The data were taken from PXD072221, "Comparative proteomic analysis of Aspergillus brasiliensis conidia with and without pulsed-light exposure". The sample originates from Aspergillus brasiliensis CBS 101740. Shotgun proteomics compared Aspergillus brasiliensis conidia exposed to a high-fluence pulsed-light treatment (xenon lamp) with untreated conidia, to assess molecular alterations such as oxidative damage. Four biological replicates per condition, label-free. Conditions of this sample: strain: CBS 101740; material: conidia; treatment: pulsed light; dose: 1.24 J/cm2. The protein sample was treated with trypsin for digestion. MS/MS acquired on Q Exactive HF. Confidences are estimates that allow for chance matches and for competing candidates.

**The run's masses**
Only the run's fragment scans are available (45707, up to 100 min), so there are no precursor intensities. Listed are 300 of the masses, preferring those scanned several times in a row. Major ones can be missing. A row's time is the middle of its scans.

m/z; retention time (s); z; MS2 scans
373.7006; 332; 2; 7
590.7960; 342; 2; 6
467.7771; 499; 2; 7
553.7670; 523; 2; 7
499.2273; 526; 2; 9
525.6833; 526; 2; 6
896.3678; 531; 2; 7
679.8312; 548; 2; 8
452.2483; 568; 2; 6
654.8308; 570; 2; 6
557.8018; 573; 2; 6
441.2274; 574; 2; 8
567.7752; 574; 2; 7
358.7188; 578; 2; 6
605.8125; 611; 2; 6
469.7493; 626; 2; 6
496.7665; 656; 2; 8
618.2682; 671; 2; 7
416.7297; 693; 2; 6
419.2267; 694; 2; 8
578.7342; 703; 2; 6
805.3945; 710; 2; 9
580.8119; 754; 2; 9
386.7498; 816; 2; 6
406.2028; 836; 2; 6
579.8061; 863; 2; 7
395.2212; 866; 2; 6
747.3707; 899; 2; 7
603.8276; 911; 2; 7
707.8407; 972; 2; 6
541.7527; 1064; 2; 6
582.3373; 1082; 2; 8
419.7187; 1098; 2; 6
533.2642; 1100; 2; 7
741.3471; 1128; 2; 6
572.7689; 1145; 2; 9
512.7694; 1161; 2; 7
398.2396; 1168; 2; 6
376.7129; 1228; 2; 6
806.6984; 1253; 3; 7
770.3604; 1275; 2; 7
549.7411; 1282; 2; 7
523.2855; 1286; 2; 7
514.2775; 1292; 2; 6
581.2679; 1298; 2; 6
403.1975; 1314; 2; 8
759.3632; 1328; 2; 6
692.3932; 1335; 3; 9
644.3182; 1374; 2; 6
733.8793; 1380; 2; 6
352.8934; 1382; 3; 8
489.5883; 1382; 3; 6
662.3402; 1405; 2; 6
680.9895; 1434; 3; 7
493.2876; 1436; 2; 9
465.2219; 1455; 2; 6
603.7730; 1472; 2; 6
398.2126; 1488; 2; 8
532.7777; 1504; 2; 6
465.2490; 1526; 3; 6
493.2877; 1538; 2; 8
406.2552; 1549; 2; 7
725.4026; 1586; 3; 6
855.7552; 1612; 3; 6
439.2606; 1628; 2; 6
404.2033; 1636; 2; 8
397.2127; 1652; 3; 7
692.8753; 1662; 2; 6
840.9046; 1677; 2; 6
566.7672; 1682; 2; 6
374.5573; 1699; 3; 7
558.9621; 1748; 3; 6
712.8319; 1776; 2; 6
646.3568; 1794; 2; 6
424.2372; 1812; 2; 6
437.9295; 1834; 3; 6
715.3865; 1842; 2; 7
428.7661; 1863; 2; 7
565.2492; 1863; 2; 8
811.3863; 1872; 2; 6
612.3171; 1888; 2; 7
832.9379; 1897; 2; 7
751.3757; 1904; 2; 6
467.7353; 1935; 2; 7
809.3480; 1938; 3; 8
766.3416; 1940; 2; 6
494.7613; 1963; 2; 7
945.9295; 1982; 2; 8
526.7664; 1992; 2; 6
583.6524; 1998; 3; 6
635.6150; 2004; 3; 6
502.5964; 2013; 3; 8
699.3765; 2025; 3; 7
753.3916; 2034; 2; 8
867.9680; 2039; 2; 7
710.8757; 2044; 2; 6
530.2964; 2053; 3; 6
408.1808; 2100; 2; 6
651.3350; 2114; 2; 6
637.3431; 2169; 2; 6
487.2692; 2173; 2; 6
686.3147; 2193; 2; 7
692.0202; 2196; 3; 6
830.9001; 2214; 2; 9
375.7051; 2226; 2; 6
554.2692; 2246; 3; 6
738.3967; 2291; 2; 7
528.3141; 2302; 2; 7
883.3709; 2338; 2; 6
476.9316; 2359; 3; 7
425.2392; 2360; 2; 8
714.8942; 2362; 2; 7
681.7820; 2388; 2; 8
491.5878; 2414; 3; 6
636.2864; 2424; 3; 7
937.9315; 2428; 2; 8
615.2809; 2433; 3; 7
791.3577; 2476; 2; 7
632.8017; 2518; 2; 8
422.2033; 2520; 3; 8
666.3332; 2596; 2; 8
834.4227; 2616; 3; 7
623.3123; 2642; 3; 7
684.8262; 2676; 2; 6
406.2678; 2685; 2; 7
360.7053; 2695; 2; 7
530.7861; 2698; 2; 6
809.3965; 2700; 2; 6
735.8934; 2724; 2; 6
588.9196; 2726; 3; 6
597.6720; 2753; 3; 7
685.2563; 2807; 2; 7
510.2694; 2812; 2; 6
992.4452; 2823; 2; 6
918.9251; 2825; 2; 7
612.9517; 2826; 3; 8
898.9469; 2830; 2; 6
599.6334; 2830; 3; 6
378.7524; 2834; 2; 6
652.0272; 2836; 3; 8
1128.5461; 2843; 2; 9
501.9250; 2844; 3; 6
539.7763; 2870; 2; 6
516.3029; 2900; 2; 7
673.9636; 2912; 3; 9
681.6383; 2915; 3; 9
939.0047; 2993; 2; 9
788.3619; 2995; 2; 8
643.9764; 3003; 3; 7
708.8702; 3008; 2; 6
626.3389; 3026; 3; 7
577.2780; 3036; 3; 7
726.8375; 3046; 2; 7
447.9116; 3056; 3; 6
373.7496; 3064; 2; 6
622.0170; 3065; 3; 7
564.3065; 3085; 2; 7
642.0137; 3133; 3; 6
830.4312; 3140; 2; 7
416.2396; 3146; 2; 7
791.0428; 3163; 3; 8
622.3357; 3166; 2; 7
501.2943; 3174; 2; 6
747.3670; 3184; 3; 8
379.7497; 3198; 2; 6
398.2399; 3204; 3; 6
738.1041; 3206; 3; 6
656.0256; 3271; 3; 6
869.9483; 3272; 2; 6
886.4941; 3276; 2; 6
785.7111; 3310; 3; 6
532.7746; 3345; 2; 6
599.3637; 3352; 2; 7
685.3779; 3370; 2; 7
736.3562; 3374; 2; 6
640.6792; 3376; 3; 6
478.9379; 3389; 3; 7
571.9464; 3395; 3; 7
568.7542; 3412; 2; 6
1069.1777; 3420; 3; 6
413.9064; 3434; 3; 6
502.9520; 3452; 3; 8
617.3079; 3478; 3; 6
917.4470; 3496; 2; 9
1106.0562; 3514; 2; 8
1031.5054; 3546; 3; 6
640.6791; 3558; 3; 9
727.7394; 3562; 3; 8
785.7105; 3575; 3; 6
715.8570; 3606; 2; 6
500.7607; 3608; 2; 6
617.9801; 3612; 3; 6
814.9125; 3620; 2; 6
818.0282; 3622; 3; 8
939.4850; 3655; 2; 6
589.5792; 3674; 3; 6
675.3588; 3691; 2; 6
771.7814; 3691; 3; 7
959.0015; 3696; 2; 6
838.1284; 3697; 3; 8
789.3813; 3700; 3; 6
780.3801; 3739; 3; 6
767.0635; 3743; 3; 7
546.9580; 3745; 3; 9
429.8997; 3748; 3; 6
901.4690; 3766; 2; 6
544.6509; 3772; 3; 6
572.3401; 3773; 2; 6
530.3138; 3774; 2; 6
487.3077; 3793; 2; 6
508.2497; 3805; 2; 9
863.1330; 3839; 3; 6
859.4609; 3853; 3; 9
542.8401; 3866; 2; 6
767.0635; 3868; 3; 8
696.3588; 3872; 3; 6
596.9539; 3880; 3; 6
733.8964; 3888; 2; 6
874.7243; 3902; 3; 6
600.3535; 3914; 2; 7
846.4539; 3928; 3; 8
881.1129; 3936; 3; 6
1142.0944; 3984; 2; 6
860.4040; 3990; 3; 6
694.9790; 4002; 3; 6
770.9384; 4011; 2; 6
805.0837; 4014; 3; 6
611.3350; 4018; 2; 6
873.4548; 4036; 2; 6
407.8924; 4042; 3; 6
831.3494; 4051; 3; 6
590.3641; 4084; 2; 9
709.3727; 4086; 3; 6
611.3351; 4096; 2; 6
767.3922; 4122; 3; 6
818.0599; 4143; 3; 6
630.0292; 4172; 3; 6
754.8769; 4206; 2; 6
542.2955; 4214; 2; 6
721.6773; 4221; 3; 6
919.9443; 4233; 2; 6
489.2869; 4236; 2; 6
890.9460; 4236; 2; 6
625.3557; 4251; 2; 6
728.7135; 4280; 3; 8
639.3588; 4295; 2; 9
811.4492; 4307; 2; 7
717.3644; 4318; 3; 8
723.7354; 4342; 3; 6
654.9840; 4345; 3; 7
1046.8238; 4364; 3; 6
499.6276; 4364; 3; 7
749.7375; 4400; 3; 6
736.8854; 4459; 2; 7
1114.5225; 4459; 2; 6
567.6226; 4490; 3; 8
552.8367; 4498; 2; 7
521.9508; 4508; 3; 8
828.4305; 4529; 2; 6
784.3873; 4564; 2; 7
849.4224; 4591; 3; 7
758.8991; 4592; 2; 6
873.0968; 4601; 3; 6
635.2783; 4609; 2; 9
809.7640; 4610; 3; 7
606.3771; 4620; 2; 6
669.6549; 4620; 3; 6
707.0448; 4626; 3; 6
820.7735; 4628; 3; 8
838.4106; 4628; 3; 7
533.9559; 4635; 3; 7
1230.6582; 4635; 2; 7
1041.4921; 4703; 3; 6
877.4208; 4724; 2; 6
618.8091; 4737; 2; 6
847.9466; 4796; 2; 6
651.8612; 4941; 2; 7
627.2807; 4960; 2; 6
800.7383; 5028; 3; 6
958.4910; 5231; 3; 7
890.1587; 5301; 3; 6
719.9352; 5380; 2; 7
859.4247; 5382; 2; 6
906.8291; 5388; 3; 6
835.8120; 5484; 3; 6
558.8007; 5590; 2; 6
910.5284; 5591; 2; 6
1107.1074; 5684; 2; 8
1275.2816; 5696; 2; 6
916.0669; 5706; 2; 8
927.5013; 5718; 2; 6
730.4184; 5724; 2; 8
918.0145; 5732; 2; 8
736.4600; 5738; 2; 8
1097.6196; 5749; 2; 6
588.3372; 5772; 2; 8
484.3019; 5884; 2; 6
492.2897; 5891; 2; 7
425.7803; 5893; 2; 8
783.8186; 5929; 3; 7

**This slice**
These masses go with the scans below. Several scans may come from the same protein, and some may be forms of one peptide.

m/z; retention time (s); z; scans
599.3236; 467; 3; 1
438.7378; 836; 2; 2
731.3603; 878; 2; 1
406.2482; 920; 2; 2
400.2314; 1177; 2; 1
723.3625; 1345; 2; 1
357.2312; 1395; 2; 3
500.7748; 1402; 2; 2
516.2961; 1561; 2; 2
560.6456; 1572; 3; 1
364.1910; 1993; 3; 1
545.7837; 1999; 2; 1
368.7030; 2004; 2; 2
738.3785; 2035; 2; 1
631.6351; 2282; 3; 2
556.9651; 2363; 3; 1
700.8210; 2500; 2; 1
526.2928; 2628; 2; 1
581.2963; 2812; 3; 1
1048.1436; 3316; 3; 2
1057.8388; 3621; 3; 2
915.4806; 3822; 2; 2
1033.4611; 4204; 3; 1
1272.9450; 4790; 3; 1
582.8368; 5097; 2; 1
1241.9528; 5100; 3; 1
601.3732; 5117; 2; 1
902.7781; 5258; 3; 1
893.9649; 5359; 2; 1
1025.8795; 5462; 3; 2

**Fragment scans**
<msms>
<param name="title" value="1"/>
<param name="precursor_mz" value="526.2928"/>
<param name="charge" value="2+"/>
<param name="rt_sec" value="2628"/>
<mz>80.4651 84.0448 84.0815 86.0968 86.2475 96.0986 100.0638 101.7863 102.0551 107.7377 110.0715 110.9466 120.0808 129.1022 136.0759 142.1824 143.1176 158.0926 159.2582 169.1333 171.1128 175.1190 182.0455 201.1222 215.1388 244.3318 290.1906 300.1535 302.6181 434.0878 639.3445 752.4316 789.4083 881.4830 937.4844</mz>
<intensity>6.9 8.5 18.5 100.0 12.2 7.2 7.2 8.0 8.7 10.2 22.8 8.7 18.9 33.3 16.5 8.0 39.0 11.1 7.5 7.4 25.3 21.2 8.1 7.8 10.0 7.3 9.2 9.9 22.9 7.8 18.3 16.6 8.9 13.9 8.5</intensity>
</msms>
Marked peaks: [(175.1190, "y1 +R"), (639.3445, "y5"), (752.4316, "y6 +L"), (881.4830, "y7 +E"), (171.1128, "b2 +AV"), (300.1535, "b3 +E"), (158.0926, "y1-NH3"), (143.1176, "a2"), (201.1222, "int. LS"), (84.0448, "imm. E-H2O"), (86.0968, "imm. L/I"), (102.0551, "imm. E"), (136.0759, "imm. Y")]
ID: AVELLSTYR
Assignment confidence: secure, 98%

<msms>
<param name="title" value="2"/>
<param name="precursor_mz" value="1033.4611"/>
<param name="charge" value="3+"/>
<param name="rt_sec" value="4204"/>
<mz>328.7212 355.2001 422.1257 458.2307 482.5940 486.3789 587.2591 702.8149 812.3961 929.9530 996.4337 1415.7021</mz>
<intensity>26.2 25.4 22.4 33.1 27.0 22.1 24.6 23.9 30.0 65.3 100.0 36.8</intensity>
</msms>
Marked peaks: [(458.2307, "y4"), (1415.7021, "y12"), (929.9530, "y16 2+")]
ID: C[Carbamidomethyl]NM[Oxidation]C[Carbamidomethyl]NLTNDVPQAFDWDTALQKPADR with an M+2 precursor
Assignment confidence: uncertain, 55%
Competing matches: something else (uncertain, 45%)

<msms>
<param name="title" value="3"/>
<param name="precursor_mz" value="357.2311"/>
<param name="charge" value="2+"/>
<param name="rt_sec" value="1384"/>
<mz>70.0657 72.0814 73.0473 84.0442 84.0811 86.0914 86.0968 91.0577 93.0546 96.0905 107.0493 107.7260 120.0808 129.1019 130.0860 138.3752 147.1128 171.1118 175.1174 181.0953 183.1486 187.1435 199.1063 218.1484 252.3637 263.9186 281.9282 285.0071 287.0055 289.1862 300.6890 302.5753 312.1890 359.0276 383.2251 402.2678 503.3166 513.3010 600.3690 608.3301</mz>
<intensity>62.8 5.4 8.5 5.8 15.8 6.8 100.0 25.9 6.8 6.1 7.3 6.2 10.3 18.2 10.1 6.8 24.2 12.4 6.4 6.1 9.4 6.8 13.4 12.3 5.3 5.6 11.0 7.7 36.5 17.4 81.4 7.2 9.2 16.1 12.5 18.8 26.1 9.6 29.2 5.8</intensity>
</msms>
Marked peaks: [(147.1128, "y1 +K"), (218.1484, "y2 +A"), (289.1862, "y3 +A"), (402.2678, "y4 +I"), (503.3166, "y5 +T"), (600.3690, "y6 +P"), (300.6890, "y6 2+"), (312.1890, "b3 +LPT"), (129.1019, "y1-H2O"), (130.0860, "y1-NH3"), (183.1486, "a2"), (171.1118, "int. PT-CO"), (181.0953, "int. PT-H2O"), (199.1063, "int. PT"), (383.2251, "int. PTIA"), (70.0657, "imm. P"), (84.0811, "imm. K-NH3"), (86.0968, "imm. L/I")]
ID: LPTIAAK
Assignment confidence: secure, 99%

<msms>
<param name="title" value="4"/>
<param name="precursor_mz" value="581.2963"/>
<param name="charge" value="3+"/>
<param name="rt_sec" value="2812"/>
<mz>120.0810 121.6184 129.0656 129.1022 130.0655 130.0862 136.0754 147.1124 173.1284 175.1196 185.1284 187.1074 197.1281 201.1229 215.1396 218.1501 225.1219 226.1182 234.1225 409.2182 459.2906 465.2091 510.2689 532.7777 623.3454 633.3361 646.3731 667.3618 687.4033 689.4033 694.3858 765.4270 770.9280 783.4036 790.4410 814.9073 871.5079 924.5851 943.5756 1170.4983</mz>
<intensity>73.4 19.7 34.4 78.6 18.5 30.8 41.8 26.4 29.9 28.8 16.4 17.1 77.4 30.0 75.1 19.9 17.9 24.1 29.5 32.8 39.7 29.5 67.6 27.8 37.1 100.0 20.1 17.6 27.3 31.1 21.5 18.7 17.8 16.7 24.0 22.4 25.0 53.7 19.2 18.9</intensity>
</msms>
Marked peaks: [(147.1124, "y1 +K"), (218.1501, "y2 +A"), (459.2906, "y4 +LQ"), (687.4033, "y6 +LD"), (871.5079, "y8 +AI"), (633.3361, "y12 2+"), (814.9073, "y15 2+ +SM[Oxidation]E"), (201.1229, "b2 +IS"), (129.1022, "y1-H2O"), (130.0862, "y1-NH3"), (173.1284, "a2")]
ID: ISM[Oxidation]EDAHAAILDLQAK
Assignment confidence: secure, 99%

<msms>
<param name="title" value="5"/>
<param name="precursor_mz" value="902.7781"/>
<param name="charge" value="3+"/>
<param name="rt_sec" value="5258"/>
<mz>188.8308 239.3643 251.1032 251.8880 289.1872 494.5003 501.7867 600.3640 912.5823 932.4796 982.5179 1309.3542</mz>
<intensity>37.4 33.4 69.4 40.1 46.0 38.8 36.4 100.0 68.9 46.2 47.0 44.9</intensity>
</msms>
Marked peaks: [(289.1872, "y3 +AAK"), (600.3640, "y6 +PTI"), (912.5823, "y9 +AKL"), (982.5179, "y18 2+"), (251.1032, "a2")]
ID: DYWNYTFEDSMDLIAKLPTIAAK with an M+1 precursor
Assignment confidence: uncertain, 60%
Competing matches: something else (uncertain, 40%)

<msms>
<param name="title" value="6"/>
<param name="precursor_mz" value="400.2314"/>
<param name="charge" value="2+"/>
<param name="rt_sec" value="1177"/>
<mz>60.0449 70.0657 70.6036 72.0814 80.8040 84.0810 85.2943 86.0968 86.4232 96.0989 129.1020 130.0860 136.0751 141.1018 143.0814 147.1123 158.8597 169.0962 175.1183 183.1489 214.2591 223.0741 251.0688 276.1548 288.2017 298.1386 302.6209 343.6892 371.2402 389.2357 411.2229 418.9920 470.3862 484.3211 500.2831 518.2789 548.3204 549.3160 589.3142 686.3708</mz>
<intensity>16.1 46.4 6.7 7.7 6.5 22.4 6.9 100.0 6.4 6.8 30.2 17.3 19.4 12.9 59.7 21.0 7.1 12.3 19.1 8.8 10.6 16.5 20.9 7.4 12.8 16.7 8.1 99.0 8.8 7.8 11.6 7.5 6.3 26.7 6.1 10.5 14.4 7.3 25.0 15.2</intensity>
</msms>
Marked peaks: [(147.1123, "y1 +K"), (276.1548, "y2 +E"), (389.2357, "y3 +I"), (518.2789, "y4 +E"), (589.3142, "y5 +A"), (686.3708, "y6 +P"), (343.6892, "y6 2+"), (411.2229, "b4"), (129.1020, "y1-H2O"), (130.0860, "y1-NH3"), (183.1489, "a2"), (141.1018, "int. PA-CO"), (169.0962, "int. PA"), (298.1386, "int. PAE"), (70.0657, "imm. P"), (84.0810, "imm. K-NH3"), (86.0968, "imm. L/I")]
ID: LPAEIEK
Assignment confidence: secure, 99%

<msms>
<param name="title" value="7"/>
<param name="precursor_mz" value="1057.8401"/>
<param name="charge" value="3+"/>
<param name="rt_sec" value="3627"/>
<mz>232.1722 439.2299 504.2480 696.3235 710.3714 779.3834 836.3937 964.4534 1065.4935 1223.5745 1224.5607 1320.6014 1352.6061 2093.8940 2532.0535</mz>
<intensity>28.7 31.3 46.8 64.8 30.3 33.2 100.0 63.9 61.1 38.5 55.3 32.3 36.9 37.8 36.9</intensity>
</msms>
Marked peaks: [(504.2480, "y4"), (779.3834, "y7 +GAF"), (836.3937, "y8 +G"), (964.4534, "y9 +Q"), (1065.4935, "y10 +T"), (1223.5745, "y12 +SA"), (1352.6061, "y13 +E"), (439.2299, "b4"), (696.3235, "b6 +QE")]
ID: NNPIQEPSGPITNDSLAAESATQGGAFSQNR
Assignment confidence: probable, 90%

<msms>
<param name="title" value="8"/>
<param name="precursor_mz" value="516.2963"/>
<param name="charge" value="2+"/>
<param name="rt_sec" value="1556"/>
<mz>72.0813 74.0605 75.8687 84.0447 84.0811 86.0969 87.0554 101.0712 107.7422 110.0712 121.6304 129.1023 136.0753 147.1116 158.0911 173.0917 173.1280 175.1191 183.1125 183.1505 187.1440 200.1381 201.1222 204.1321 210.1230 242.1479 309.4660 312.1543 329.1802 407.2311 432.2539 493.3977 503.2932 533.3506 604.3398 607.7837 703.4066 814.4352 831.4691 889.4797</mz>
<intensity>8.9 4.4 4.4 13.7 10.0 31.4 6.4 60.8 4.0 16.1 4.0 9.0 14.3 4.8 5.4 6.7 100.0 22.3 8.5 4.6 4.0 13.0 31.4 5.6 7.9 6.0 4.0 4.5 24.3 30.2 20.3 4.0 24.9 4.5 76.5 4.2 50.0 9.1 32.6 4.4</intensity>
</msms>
Marked peaks: [(175.1191, "y1 +R"), (503.2932, "y5"), (703.4066, "y7 +IS"), (831.4691, "y8 +Q"), (201.1222, "b2 +VT"), (329.1802, "b3 +Q"), (158.0911, "y1-NH3"), (814.4352, "y8-NH3"), (407.2311, "y8-H2O 2+"), (183.1125, "b2-H2O"), (312.1543, "b3-NH3"), (173.1280, "a2"), (242.1479, "int. QI"), (72.0813, "imm. V"), (74.0605, "imm. T"), (84.0447, "imm. Q-NH3"), (86.0969, "imm. L/I"), (101.0712, "imm. Q")]
ID: VTQISLSAGR
Assignment confidence: favoured, 75%
Competing matches: something else (outside chance, 25%)

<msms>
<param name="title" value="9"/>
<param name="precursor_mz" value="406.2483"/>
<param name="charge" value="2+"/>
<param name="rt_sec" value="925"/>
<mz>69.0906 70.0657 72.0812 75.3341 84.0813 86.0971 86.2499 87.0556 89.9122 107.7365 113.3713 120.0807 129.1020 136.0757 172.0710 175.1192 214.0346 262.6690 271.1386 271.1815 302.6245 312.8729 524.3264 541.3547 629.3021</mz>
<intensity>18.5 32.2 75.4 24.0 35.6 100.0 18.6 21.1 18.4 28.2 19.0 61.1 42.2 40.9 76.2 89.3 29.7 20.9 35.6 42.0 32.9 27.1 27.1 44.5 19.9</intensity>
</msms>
Marked peaks: none made
ID: unidentified

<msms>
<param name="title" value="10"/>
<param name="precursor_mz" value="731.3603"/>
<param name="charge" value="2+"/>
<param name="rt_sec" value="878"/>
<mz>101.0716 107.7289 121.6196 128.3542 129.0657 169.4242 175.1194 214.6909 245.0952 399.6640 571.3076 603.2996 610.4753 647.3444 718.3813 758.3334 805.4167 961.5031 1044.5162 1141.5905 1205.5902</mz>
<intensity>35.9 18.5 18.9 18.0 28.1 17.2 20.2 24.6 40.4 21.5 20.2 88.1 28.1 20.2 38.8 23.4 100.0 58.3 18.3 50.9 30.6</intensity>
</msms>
Marked peaks: [(175.1194, "y1 +R"), (647.3444, "y6"), (718.3813, "y7 +A"), (805.4167, "y8 +S"), (961.5031, "y10 +GV"), (1205.5902, "y12 +PM[Oxidation]"), (603.2996, "y12 2+"), (129.0657, "b2 +GA"), (1141.5905, "y12-CH4SO"), (101.0716, "a2"), (245.0952, "int. PM[Oxidation]")]
ID: GAQPM[Oxidation]GVSAGQSTVR
Assignment confidence: secure, 99%

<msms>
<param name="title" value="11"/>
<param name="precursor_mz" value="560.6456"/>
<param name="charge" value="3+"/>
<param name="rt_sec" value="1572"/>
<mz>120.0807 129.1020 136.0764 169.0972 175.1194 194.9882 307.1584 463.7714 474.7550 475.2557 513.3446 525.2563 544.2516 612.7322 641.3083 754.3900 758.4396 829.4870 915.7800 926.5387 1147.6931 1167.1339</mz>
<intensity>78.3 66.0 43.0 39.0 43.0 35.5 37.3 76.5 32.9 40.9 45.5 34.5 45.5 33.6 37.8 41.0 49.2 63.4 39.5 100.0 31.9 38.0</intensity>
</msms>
Marked peaks: [(175.1194, "y1 +R"), (513.3446, "y4 +PLK"), (758.4396, "y7 +GST"), (829.4870, "y8 +A"), (926.5387, "y9 +P"), (463.7714, "y9 2+"), (544.2516, "b5"), (641.3083, "b6 +P"), (754.3900, "b7 +I"), (169.0972, "int. PA"), (120.0807, "imm. F")]
ID: TGHFTPIPAGSTPLKR
Assignment confidence: probable, 90%

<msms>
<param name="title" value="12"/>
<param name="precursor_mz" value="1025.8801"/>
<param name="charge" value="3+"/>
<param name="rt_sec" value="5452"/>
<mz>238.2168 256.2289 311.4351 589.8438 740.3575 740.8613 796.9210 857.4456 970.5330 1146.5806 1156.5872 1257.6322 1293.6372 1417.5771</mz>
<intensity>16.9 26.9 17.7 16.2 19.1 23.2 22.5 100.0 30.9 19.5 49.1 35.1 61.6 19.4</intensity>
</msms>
Marked peaks: [(857.4456, "y7"), (970.5330, "y8 +I"), (1156.5872, "y10 +GE"), (1257.6322, "y11 +T"), (1146.5806, "b12"), (1293.6372, "b13 +F")]
ID: APGGQEPLPEGLFWLLLTGEIPTEQQVR
Assignment confidence: uncertain, 60%
Competing matches: something else (uncertain, 40%)

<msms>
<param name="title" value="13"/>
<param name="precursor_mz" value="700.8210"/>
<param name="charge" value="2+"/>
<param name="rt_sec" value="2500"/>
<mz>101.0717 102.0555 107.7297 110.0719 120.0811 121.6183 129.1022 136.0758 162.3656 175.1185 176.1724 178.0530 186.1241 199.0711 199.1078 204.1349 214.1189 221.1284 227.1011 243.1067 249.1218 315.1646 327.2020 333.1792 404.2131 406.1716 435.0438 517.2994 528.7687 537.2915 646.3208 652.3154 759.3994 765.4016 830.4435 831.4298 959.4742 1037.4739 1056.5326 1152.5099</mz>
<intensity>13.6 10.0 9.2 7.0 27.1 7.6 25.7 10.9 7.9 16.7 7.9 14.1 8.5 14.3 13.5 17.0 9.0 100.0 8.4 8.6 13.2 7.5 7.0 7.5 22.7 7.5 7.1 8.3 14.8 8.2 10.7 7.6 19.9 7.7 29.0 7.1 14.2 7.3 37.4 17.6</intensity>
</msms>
Marked peaks: [(204.1349, "y2 +GK"), (333.1792, "y3 +E"), (404.2131, "y4 +A"), (517.2994, "y5 +I"), (759.3994, "y7 +NQ"), (1037.4739, "y9 +DY"), (1152.5099, "y10 +D"), (249.1218, "b2 +TF"), (129.1022, "y1-H2O"), (186.1241, "y2-H2O"), (315.1646, "y3-H2O"), (221.1284, "a2"), (243.1067, "int. NQ"), (406.1716, "int. YNQ"), (101.0717, "imm. Q"), (102.0555, "imm. E"), (120.0811, "imm. F"), (136.0758, "imm. Y")]
ID: TFDDYNQIAEGK
Assignment confidence: secure, 99%

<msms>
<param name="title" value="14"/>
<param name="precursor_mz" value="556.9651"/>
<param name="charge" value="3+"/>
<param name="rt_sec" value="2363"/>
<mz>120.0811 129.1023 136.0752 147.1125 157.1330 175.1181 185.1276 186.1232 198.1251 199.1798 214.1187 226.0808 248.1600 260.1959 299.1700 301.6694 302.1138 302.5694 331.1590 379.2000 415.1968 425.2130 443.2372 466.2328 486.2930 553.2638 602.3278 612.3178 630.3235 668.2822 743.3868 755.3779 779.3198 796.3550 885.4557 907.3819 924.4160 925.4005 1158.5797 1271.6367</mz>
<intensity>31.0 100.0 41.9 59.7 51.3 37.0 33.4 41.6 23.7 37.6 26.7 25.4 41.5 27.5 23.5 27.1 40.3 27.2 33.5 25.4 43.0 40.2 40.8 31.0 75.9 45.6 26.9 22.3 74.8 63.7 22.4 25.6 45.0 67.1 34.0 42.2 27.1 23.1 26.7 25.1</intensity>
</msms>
Marked peaks: [(147.1125, "y1 +K"), (260.1959, "y2 +L"), (486.2930, "y4 +PE"), (1271.6367, "y11"), (185.1276, "b2 +LA"), (299.1700, "b3 +N"), (129.1023, "y1-H2O"), (157.1330, "a2")]
ID: LANVIDEAKNDPELK
Assignment confidence: secure, 99%

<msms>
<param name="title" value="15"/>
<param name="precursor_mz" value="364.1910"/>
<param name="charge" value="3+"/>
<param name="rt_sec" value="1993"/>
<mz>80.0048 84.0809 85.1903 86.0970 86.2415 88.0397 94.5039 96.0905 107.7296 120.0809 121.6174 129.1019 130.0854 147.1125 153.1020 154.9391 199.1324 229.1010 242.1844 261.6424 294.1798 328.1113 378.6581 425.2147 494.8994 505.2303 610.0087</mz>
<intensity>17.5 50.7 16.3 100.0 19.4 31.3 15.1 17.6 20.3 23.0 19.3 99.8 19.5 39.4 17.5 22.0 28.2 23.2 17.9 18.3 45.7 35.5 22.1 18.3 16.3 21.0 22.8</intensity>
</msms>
Marked peaks: [(147.1125, "y1 +K"), (294.1798, "y2 +F"), (425.2147, "y3 +M"), (261.6424, "y4 2+ +P"), (242.1844, "b2 +KL"), (129.1019, "y1-H2O"), (130.0854, "y1-NH3"), (328.1113, "int. PDD"), (84.0809, "imm. K-NH3"), (86.0970, "imm. L/I"), (88.0397, "imm. D"), (120.0809, "imm. F")]
ID: KLPDDPMFK
Assignment confidence: secure, 99%

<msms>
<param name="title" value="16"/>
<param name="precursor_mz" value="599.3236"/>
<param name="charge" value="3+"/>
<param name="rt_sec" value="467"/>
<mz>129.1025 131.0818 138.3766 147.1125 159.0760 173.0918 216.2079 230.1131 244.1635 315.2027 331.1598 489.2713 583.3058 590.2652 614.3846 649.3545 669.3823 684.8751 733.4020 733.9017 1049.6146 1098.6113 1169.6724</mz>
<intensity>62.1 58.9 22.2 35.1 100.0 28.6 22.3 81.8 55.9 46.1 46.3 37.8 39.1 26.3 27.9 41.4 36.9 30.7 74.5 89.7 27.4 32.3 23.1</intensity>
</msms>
Marked peaks: [(147.1125, "y1 +K"), (315.2027, "y3 +PA"), (1098.6113, "y10"), (649.3545, "y13 2+ +GAA"), (684.8751, "y14 2+ +A"), (733.4020, "y15 2+ +P"), (159.0760, "b2 +SA"), (230.1131, "b3 +A"), (331.1598, "b4 +T"), (129.1025, "y1-H2O"), (131.0818, "a2"), (173.0918, "int. AT"), (733.9017, "y15 2+ 13C")]
ID: SAATPAGAAETAKPKEPAK
Assignment confidence: secure, 99%

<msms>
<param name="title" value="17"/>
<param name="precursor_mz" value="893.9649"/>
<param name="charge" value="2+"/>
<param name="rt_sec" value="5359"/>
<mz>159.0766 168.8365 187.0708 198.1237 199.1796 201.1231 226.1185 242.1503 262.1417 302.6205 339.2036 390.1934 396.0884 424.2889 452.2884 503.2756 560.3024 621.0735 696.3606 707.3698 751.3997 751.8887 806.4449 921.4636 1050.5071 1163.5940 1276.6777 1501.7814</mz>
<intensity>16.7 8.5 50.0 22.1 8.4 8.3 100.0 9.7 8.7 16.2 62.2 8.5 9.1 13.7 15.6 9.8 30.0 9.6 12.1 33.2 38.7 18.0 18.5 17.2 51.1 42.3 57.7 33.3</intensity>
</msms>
Marked peaks: [(262.1417, "y2 +DK"), (390.1934, "y3 +Q"), (503.2756, "y4 +L"), (560.3024, "y5 +G"), (707.3698, "y6 +F"), (806.4449, "y7 +V"), (921.4636, "y8 +D"), (1050.5071, "y9 +E"), (1163.5940, "y10 +I"), (1276.6777, "y11 +L"), (1501.7814, "y13 +PQ"), (751.3997, "y13 2+"), (187.0708, "b2 +DA"), (159.0766, "a2"), (198.1237, "int. PQ-CO"), (226.1185, "int. PQ"), (242.1503, "int. QL"), (339.2036, "int. PQL"), (452.2884, "int. PQLI")]
ID: DAVPQLIEDVFGLQDK
Assignment confidence: secure, 99%

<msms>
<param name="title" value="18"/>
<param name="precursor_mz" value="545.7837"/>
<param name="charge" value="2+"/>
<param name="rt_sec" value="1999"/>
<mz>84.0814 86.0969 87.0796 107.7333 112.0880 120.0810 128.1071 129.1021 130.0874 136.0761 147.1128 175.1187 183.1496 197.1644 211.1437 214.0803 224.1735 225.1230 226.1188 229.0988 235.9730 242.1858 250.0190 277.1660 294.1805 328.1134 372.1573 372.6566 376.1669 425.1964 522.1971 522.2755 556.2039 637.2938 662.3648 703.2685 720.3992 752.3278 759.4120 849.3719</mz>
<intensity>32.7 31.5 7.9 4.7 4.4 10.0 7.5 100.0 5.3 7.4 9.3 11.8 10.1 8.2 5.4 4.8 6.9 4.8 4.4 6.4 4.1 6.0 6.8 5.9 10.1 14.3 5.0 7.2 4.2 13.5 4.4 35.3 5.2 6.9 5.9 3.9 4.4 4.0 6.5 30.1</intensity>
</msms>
Same neutral mass as scan 15, in a different charge state and at about the same time. Shared peaks include scan 15's b2, y1 and y2.
Marked peaks: [(147.1128, "y1 +K"), (294.1805, "y2 +F"), (522.2755, "y4 +PM"), (637.2938, "y5 +D"), (752.3278, "y6 +D"), (849.3719, "y7 +P"), (425.1964, "y7 2+"), (242.1858, "b2 +KL"), (129.1021, "y1-H2O"), (130.0874, "y1-NH3"), (224.1735, "b2-H2O"), (328.1134, "int. PDD"), (376.1669, "int. PMF"), (556.2039, "int. PDDPM"), (84.0814, "imm. K-NH3"), (86.0969, "imm. L/I"), (120.0810, "imm. F")]
ID: KLPDDPMFK
Assignment confidence: secure, 99%

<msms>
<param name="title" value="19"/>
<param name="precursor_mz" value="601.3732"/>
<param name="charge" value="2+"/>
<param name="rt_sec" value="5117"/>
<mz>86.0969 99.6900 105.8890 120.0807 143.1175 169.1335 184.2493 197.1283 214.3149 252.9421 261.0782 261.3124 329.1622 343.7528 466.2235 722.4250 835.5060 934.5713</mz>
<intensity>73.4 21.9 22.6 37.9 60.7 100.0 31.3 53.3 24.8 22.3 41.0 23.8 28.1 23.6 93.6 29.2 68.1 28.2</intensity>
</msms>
Marked peaks: [(722.4250, "y6"), (835.5060, "y7 +L"), (934.5713, "y8 +V"), (143.1175, "a2"), (86.0969, "imm. L/I"), (120.0807, "imm. F")]
ID: GLPVLFLAMIK
Assignment confidence: probable, 90%

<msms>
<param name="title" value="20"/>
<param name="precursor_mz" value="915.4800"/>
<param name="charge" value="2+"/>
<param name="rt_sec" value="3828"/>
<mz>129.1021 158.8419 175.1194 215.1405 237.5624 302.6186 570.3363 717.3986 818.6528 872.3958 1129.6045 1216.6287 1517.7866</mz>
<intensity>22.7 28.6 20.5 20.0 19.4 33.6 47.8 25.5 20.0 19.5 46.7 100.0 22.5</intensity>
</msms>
Marked peaks: [(175.1194, "y1 +R"), (570.3363, "y5"), (717.3986, "y6 +F"), (1129.6045, "y11"), (1216.6287, "y12 +S"), (872.3958, "b11"), (215.1405, "a2")]
ID: ELAGGSVSGGGLQFPANLR
Assignment confidence: probable, 90%

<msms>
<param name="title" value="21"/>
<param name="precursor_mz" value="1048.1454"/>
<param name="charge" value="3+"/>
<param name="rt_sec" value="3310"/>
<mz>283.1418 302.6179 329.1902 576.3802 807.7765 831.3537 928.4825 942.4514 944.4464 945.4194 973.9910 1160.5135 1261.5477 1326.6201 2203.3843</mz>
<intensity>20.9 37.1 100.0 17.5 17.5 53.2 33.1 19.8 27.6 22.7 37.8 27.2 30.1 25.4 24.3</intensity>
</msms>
Marked peaks: [(329.1902, "y3 +PGR"), (831.3537, "y8"), (944.4464, "y9 +I"), (1160.5135, "y11 +TD"), (1261.5477, "y12 +T"), (928.4825, "b9"), (1326.6201, "b13")]
ID: GTNLKEGDIPDDAPNASWTTDIGSENDPGR
Assignment confidence: uncertain, 60%
Competing matches: something else (uncertain, 40%)

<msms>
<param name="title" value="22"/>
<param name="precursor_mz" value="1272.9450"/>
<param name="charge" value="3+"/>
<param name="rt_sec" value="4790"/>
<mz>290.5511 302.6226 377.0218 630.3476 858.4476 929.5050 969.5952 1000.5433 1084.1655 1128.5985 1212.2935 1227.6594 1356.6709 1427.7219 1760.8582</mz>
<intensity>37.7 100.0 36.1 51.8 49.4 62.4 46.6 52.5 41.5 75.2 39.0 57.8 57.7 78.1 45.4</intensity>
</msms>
Marked peaks: [(630.3476, "y6"), (929.5050, "y9 +AID"), (1000.5433, "y10 +A"), (1128.5985, "y11 +Q"), (1227.6594, "y12 +V"), (1427.7219, "y14 +AE")]
ID: SSQTETQSNPASHAPVATYSNASAAEVQAAIDAALEAR with an M+2 precursor
Assignment confidence: uncertain, 55%
Competing matches: something else (uncertain, 45%)

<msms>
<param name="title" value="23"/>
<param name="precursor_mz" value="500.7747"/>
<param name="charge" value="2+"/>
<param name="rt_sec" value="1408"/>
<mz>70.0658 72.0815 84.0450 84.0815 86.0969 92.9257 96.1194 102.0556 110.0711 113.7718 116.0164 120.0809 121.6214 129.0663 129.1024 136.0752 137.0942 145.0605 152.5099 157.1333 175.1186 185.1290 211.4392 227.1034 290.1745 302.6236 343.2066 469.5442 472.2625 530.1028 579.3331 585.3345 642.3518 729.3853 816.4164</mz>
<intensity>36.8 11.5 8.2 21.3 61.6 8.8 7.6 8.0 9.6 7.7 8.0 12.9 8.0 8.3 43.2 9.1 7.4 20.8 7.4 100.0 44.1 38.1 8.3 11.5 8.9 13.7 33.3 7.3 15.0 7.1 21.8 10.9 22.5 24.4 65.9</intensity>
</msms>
Marked peaks: [(175.1186, "y1 +R"), (343.2066, "y3 +PA"), (585.3345, "y5 +LE"), (642.3518, "y6 +G"), (729.3853, "y7 +S"), (816.4164, "y8 +S"), (185.1290, "b2 +AL"), (157.1333, "a2"), (145.0605, "int. SG"), (227.1034, "int. EP"), (70.0658, "imm. P"), (84.0450, "imm. E-H2O"), (86.0969, "imm. L/I"), (102.0556, "imm. E")]
ID: ALSSGLEPAR
Assignment confidence: secure, 99%

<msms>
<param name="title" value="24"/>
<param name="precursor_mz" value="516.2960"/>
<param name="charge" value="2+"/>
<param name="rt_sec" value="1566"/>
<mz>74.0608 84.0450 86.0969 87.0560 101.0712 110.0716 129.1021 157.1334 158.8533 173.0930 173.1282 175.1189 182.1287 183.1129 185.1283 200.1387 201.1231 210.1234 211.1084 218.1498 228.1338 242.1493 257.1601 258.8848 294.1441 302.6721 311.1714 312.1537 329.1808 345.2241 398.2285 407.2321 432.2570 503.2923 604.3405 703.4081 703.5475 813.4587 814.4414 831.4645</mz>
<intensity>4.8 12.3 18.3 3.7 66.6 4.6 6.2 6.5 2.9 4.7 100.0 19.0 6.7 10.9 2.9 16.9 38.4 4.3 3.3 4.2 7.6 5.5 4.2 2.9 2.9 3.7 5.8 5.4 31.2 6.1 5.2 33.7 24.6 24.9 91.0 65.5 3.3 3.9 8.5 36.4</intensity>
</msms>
Marked peaks: [(175.1189, "y1 +R"), (503.2923, "y5"), (703.4081, "y7 +IS"), (831.4645, "y8 +Q"), (201.1231, "b2 +VT"), (329.1808, "b3 +Q"), (813.4587, "y8-H2O"), (814.4414, "y8-NH3"), (407.2321, "y8-H2O 2+"), (183.1129, "b2-H2O"), (311.1714, "b3-H2O"), (312.1537, "b3-NH3"), (173.1282, "a2"), (242.1493, "int. QI"), (74.0608, "imm. T"), (84.0450, "imm. Q-NH3"), (86.0969, "imm. L/I"), (101.0712, "imm. Q")]
ID: VTQISLSAGR
Assignment confidence: favoured, 80%
Competing matches: something else (outside chance, 20%)

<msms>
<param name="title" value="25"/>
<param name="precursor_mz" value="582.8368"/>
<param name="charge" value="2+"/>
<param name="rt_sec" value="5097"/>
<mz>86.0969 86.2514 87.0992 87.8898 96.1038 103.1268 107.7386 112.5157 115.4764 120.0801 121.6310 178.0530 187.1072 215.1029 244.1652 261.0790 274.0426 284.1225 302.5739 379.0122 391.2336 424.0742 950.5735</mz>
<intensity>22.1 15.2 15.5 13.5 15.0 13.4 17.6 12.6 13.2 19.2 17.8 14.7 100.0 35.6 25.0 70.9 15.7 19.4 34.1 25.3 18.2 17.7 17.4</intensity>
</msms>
Marked peaks: [(244.1652, "y2 +PK"), (391.2336, "y3 +F"), (950.5735, "y8"), (215.1029, "b2 +DV"), (284.1225, "b3-H2O"), (187.1072, "a2"), (86.0969, "imm. L/I"), (120.0801, "imm. F")]
ID: DVSVFILFPK
Assignment confidence: probable, 90%

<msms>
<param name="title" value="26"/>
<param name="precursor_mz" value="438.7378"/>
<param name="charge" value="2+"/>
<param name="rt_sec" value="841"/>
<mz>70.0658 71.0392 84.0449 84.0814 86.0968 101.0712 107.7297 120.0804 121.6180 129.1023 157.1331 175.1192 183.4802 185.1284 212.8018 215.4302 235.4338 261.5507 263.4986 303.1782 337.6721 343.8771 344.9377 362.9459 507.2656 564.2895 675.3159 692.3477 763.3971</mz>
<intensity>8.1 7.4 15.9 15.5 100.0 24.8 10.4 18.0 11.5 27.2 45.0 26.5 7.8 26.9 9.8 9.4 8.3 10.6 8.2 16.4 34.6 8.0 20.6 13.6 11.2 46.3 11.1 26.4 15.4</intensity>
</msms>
Marked peaks: [(175.1192, "y1 +R"), (303.1782, "y2 +Q"), (507.2656, "y4 +GF"), (564.2895, "y5 +G"), (692.3477, "y6 +Q"), (185.1284, "b2 +LA"), (675.3159, "y6-NH3"), (157.1331, "a2"), (84.0449, "imm. Q-NH3"), (86.0968, "imm. L/I"), (101.0712, "imm. Q"), (120.0804, "imm. F")]
ID: LAQGGFQR
Assignment confidence: secure, 99%

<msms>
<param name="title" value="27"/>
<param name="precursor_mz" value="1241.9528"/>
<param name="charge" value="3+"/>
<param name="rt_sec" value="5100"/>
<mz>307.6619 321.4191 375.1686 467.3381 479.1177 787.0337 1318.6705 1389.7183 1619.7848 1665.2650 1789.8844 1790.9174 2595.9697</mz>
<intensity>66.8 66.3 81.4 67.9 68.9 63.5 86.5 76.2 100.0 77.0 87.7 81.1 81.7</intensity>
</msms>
Marked peaks: [(1318.6705, "y11"), (1389.7183, "y12 +A"), (1619.7848, "y14 +TE"), (1789.8844, "y16 +GL"), (375.1686, "b3 +NPY")]
ID: NPYPNVDAHSGVLLQYYGLTEANYYTVLFGVSR with an M+3 precursor
Assignment confidence: uncertain, 55%
Competing matches: something else (uncertain, 45%)

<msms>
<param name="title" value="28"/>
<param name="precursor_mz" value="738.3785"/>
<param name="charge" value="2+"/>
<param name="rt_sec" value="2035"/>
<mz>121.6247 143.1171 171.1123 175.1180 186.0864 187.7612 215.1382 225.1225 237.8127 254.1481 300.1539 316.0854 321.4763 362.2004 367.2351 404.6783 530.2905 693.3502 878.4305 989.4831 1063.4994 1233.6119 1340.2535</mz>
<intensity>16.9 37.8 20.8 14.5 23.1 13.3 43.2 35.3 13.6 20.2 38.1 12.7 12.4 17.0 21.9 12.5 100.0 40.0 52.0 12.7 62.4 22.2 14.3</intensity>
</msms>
Marked peaks: [(362.2004, "y3 +SQK"), (530.2905, "y5 +PA"), (693.3502, "y6 +Y"), (878.4305, "y8 +GQ"), (1063.4994, "y10 +GQ"), (1233.6119, "y12 +GI"), (300.1539, "b3 +ELG"), (225.1225, "b2-H2O"), (215.1382, "a2"), (143.1171, "int. LG-CO"), (171.1123, "int. LG"), (186.0864, "int. GQ")]
ID: ELGIGQGQYPASQK
Assignment confidence: secure, 99%

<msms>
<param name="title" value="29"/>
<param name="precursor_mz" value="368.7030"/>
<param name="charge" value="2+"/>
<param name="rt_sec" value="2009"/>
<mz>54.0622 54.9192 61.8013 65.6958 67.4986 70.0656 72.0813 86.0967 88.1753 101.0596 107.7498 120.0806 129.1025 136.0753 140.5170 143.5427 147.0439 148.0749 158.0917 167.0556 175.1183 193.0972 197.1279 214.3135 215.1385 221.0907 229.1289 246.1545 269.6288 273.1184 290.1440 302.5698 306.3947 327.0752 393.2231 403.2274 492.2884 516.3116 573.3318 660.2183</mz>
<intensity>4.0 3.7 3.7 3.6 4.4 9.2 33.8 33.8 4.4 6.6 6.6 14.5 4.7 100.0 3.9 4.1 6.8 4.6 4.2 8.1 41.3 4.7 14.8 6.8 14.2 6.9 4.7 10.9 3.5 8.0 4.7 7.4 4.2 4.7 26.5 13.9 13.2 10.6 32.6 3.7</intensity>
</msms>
Marked peaks: none made
ID: no reliable match

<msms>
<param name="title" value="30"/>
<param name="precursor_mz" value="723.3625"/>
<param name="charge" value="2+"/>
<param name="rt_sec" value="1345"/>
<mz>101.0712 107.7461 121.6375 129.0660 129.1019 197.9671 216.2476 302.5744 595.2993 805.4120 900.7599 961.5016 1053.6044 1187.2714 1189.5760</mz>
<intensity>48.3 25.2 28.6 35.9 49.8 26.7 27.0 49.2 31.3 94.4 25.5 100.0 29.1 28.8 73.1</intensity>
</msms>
Compared with scan 10, the neutral mass is about 16.00 Da lighter. Recurring here: scan 10's b2, y8 and y10. Shifted by that mass, divided by the ion's charge: that scan's y12 2+ to 595.2993.
Marked peaks: [(805.4120, "y8"), (961.5016, "y10 +GV"), (595.2993, "y12 2+ +PM"), (129.0660, "b2 +GA"), (101.0712, "a2")]
ID: GAQPMGVSAGQSTVR
Assignment confidence: probable, 90%

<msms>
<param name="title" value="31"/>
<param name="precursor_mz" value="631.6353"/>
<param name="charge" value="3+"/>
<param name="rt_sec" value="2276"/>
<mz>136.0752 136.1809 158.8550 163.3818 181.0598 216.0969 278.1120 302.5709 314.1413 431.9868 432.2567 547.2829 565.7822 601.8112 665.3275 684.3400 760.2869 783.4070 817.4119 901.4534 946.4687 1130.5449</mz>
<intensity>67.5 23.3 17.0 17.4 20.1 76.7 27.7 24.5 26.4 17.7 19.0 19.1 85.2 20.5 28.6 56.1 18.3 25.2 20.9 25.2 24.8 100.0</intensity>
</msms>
Marked peaks: [(432.2567, "y4"), (547.2829, "y5 +D"), (684.3400, "y6 +H"), (783.4070, "y7 +V"), (946.4687, "y8 +Y"), (1130.5449, "y10 +PS"), (565.7822, "y10 2+"), (665.3275, "y13 2+ +GAA"), (216.0969, "b2 +SQ"), (278.1120, "int. YN"), (136.0752, "imm. Y")]
ID: SQYNAGAAPSYVHDVTGR
Assignment confidence: probable, 90%

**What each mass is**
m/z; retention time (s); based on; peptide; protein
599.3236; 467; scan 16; SAATPAGAAETAKPKEPAK; fumarate reductase (NADH) (A0A1L9UJ02)
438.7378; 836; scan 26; LAQGGFQR; Uncharacterized protein (A0A1L9UPA3)
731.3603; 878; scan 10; GAQPM[Oxidation]GVSAGQSTVR; Uncharacterized protein (A0A1L9UPA3)
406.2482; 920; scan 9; not assigned; -
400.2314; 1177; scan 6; LPAEIEK; Citrate synthase (A0A1L9UC89)
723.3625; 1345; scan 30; GAQPMGVSAGQSTVR; Uncharacterized protein (A0A1L9UPA3)
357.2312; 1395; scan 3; LPTIAAK; Citrate synthase (A0A1L9UC89)
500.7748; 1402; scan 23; ALSSGLEPAR; Protein transport protein SEC24 (A0A1L9UNV7)
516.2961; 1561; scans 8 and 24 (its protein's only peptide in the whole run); VTQISLSAGR (uncertain); NACHT domain-containing protein (A0A1L9U1N2), if the peptide is right (rests on one peptide)
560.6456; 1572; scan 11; TGHFTPIPAGSTPLKR; H/ACA ribonucleoprotein complex subunit CBF5 (A0A1L9UB51)
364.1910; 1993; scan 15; KLPDDPMFK; Citrate synthase (A0A1L9UC89)
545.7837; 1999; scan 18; KLPDDPMFK; Citrate synthase (A0A1L9UC89)
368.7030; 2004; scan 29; not assigned; -
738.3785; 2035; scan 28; ELGIGQGQYPASQK; Uncharacterized protein (A0A1L9UPA3)
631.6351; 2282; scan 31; SQYNAGAAPSYVHDVTGR; Uncharacterized protein (A0A1L9UPA3)
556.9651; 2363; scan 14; LANVIDEAKNDPELK; Multifunctional fusion protein (A0A1L9V2C9)
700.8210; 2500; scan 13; TFDDYNQIAEGK; fumarate reductase (NADH) (A0A1L9UJ02)
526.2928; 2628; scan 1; AVELLSTYR; Protein transport protein SEC24 (A0A1L9UNV7)
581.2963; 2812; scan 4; ISM[Oxidation]EDAHAAILDLQAK; Protein phosphatase 2C homolog 2 (A0A1L9UQQ7)
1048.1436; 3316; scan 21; GTNLKEGDIPDDAPNASWTTDIGSENDPGR (uncertain); Uncharacterized protein (A0A1L9UPA3), if the peptide is right
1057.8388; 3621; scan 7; NNPIQEPSGPITNDSLAAESATQGGAFSQNR; Uncharacterized protein (A0A1L9UPA3)
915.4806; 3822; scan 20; ELAGGSVSGGGLQFPANLR; Protein transport protein SEC24 (A0A1L9UNV7)
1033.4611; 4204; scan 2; C[Carbamidomethyl]NM[Oxidation]C[Carbamidomethyl]NLTNDVPQAFDWDTALQKPADR with an M+2 precursor (uncertain); Protein transport protein SEC24 (A0A1L9UNV7), if the peptide is right
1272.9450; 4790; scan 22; SSQTETQSNPASHAPVATYSNASAAEVQAAIDAALEAR with an M+2 precursor (uncertain); Multifunctional fusion protein (A0A1L9V2C9), if the peptide is right
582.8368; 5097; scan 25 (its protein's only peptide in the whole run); DVSVFILFPK; Threonine synthase (A0A1L9UKJ6) (rests on one peptide)
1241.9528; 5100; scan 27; NPYPNVDAHSGVLLQYYGLTEANYYTVLFGVSR with an M+3 precursor (uncertain); Citrate synthase (A0A1L9UC89), if the peptide is right
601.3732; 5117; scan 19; GLPVLFLAMIK; Protein transport protein SEC24 (A0A1L9UNV7)
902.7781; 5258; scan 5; DYWNYTFEDSMDLIAKLPTIAAK with an M+1 precursor (uncertain); Citrate synthase (A0A1L9UC89), if the peptide is right
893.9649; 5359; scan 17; DAVPQLIEDVFGLQDK; Protein transport protein SEC24 (A0A1L9UNV7)
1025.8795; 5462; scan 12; APGGQEPLPEGLFWLLLTGEIPTEQQVR (uncertain); Citrate synthase (A0A1L9UC89), if the peptide is right

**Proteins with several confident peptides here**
- Scans 1, 17, 19, 20 and 23: 5 peptides of Protein transport protein SEC24 (ASPBRDRAFT_496933, A0A1L9UNV7). These scans cover residues 672-681, 688-696, 698-727 and 819-834 of its 919 residues. Scan 2 may belong here too.
- Scans 3, 6, 15 and 18: 3 peptides of Citrate synthase (ASPBRDRAFT_45597, A0A1L9UC89). These scans cover residues 50-56, 218-224 and 376-384 of its 474 residues. Scans 5, 12 and 27 may belong here too.
- Scans 7, 10, 26, 28, 30 and 31: 5 peptides of Uncharacterized protein (ASPBRDRAFT_41242, A0A1L9UPA3). These scans cover residues 25-70, 120-133, 171-188 and 226-233 of its 266 residues. Scan 21 may belong here too.
- Scans 13 and 16: 2 peptides of fumarate reductase (NADH) (ASPBRDRAFT_43079, A0A1L9UJ02). These scans cover residues 226-237 and 393-411 of its 500 residues.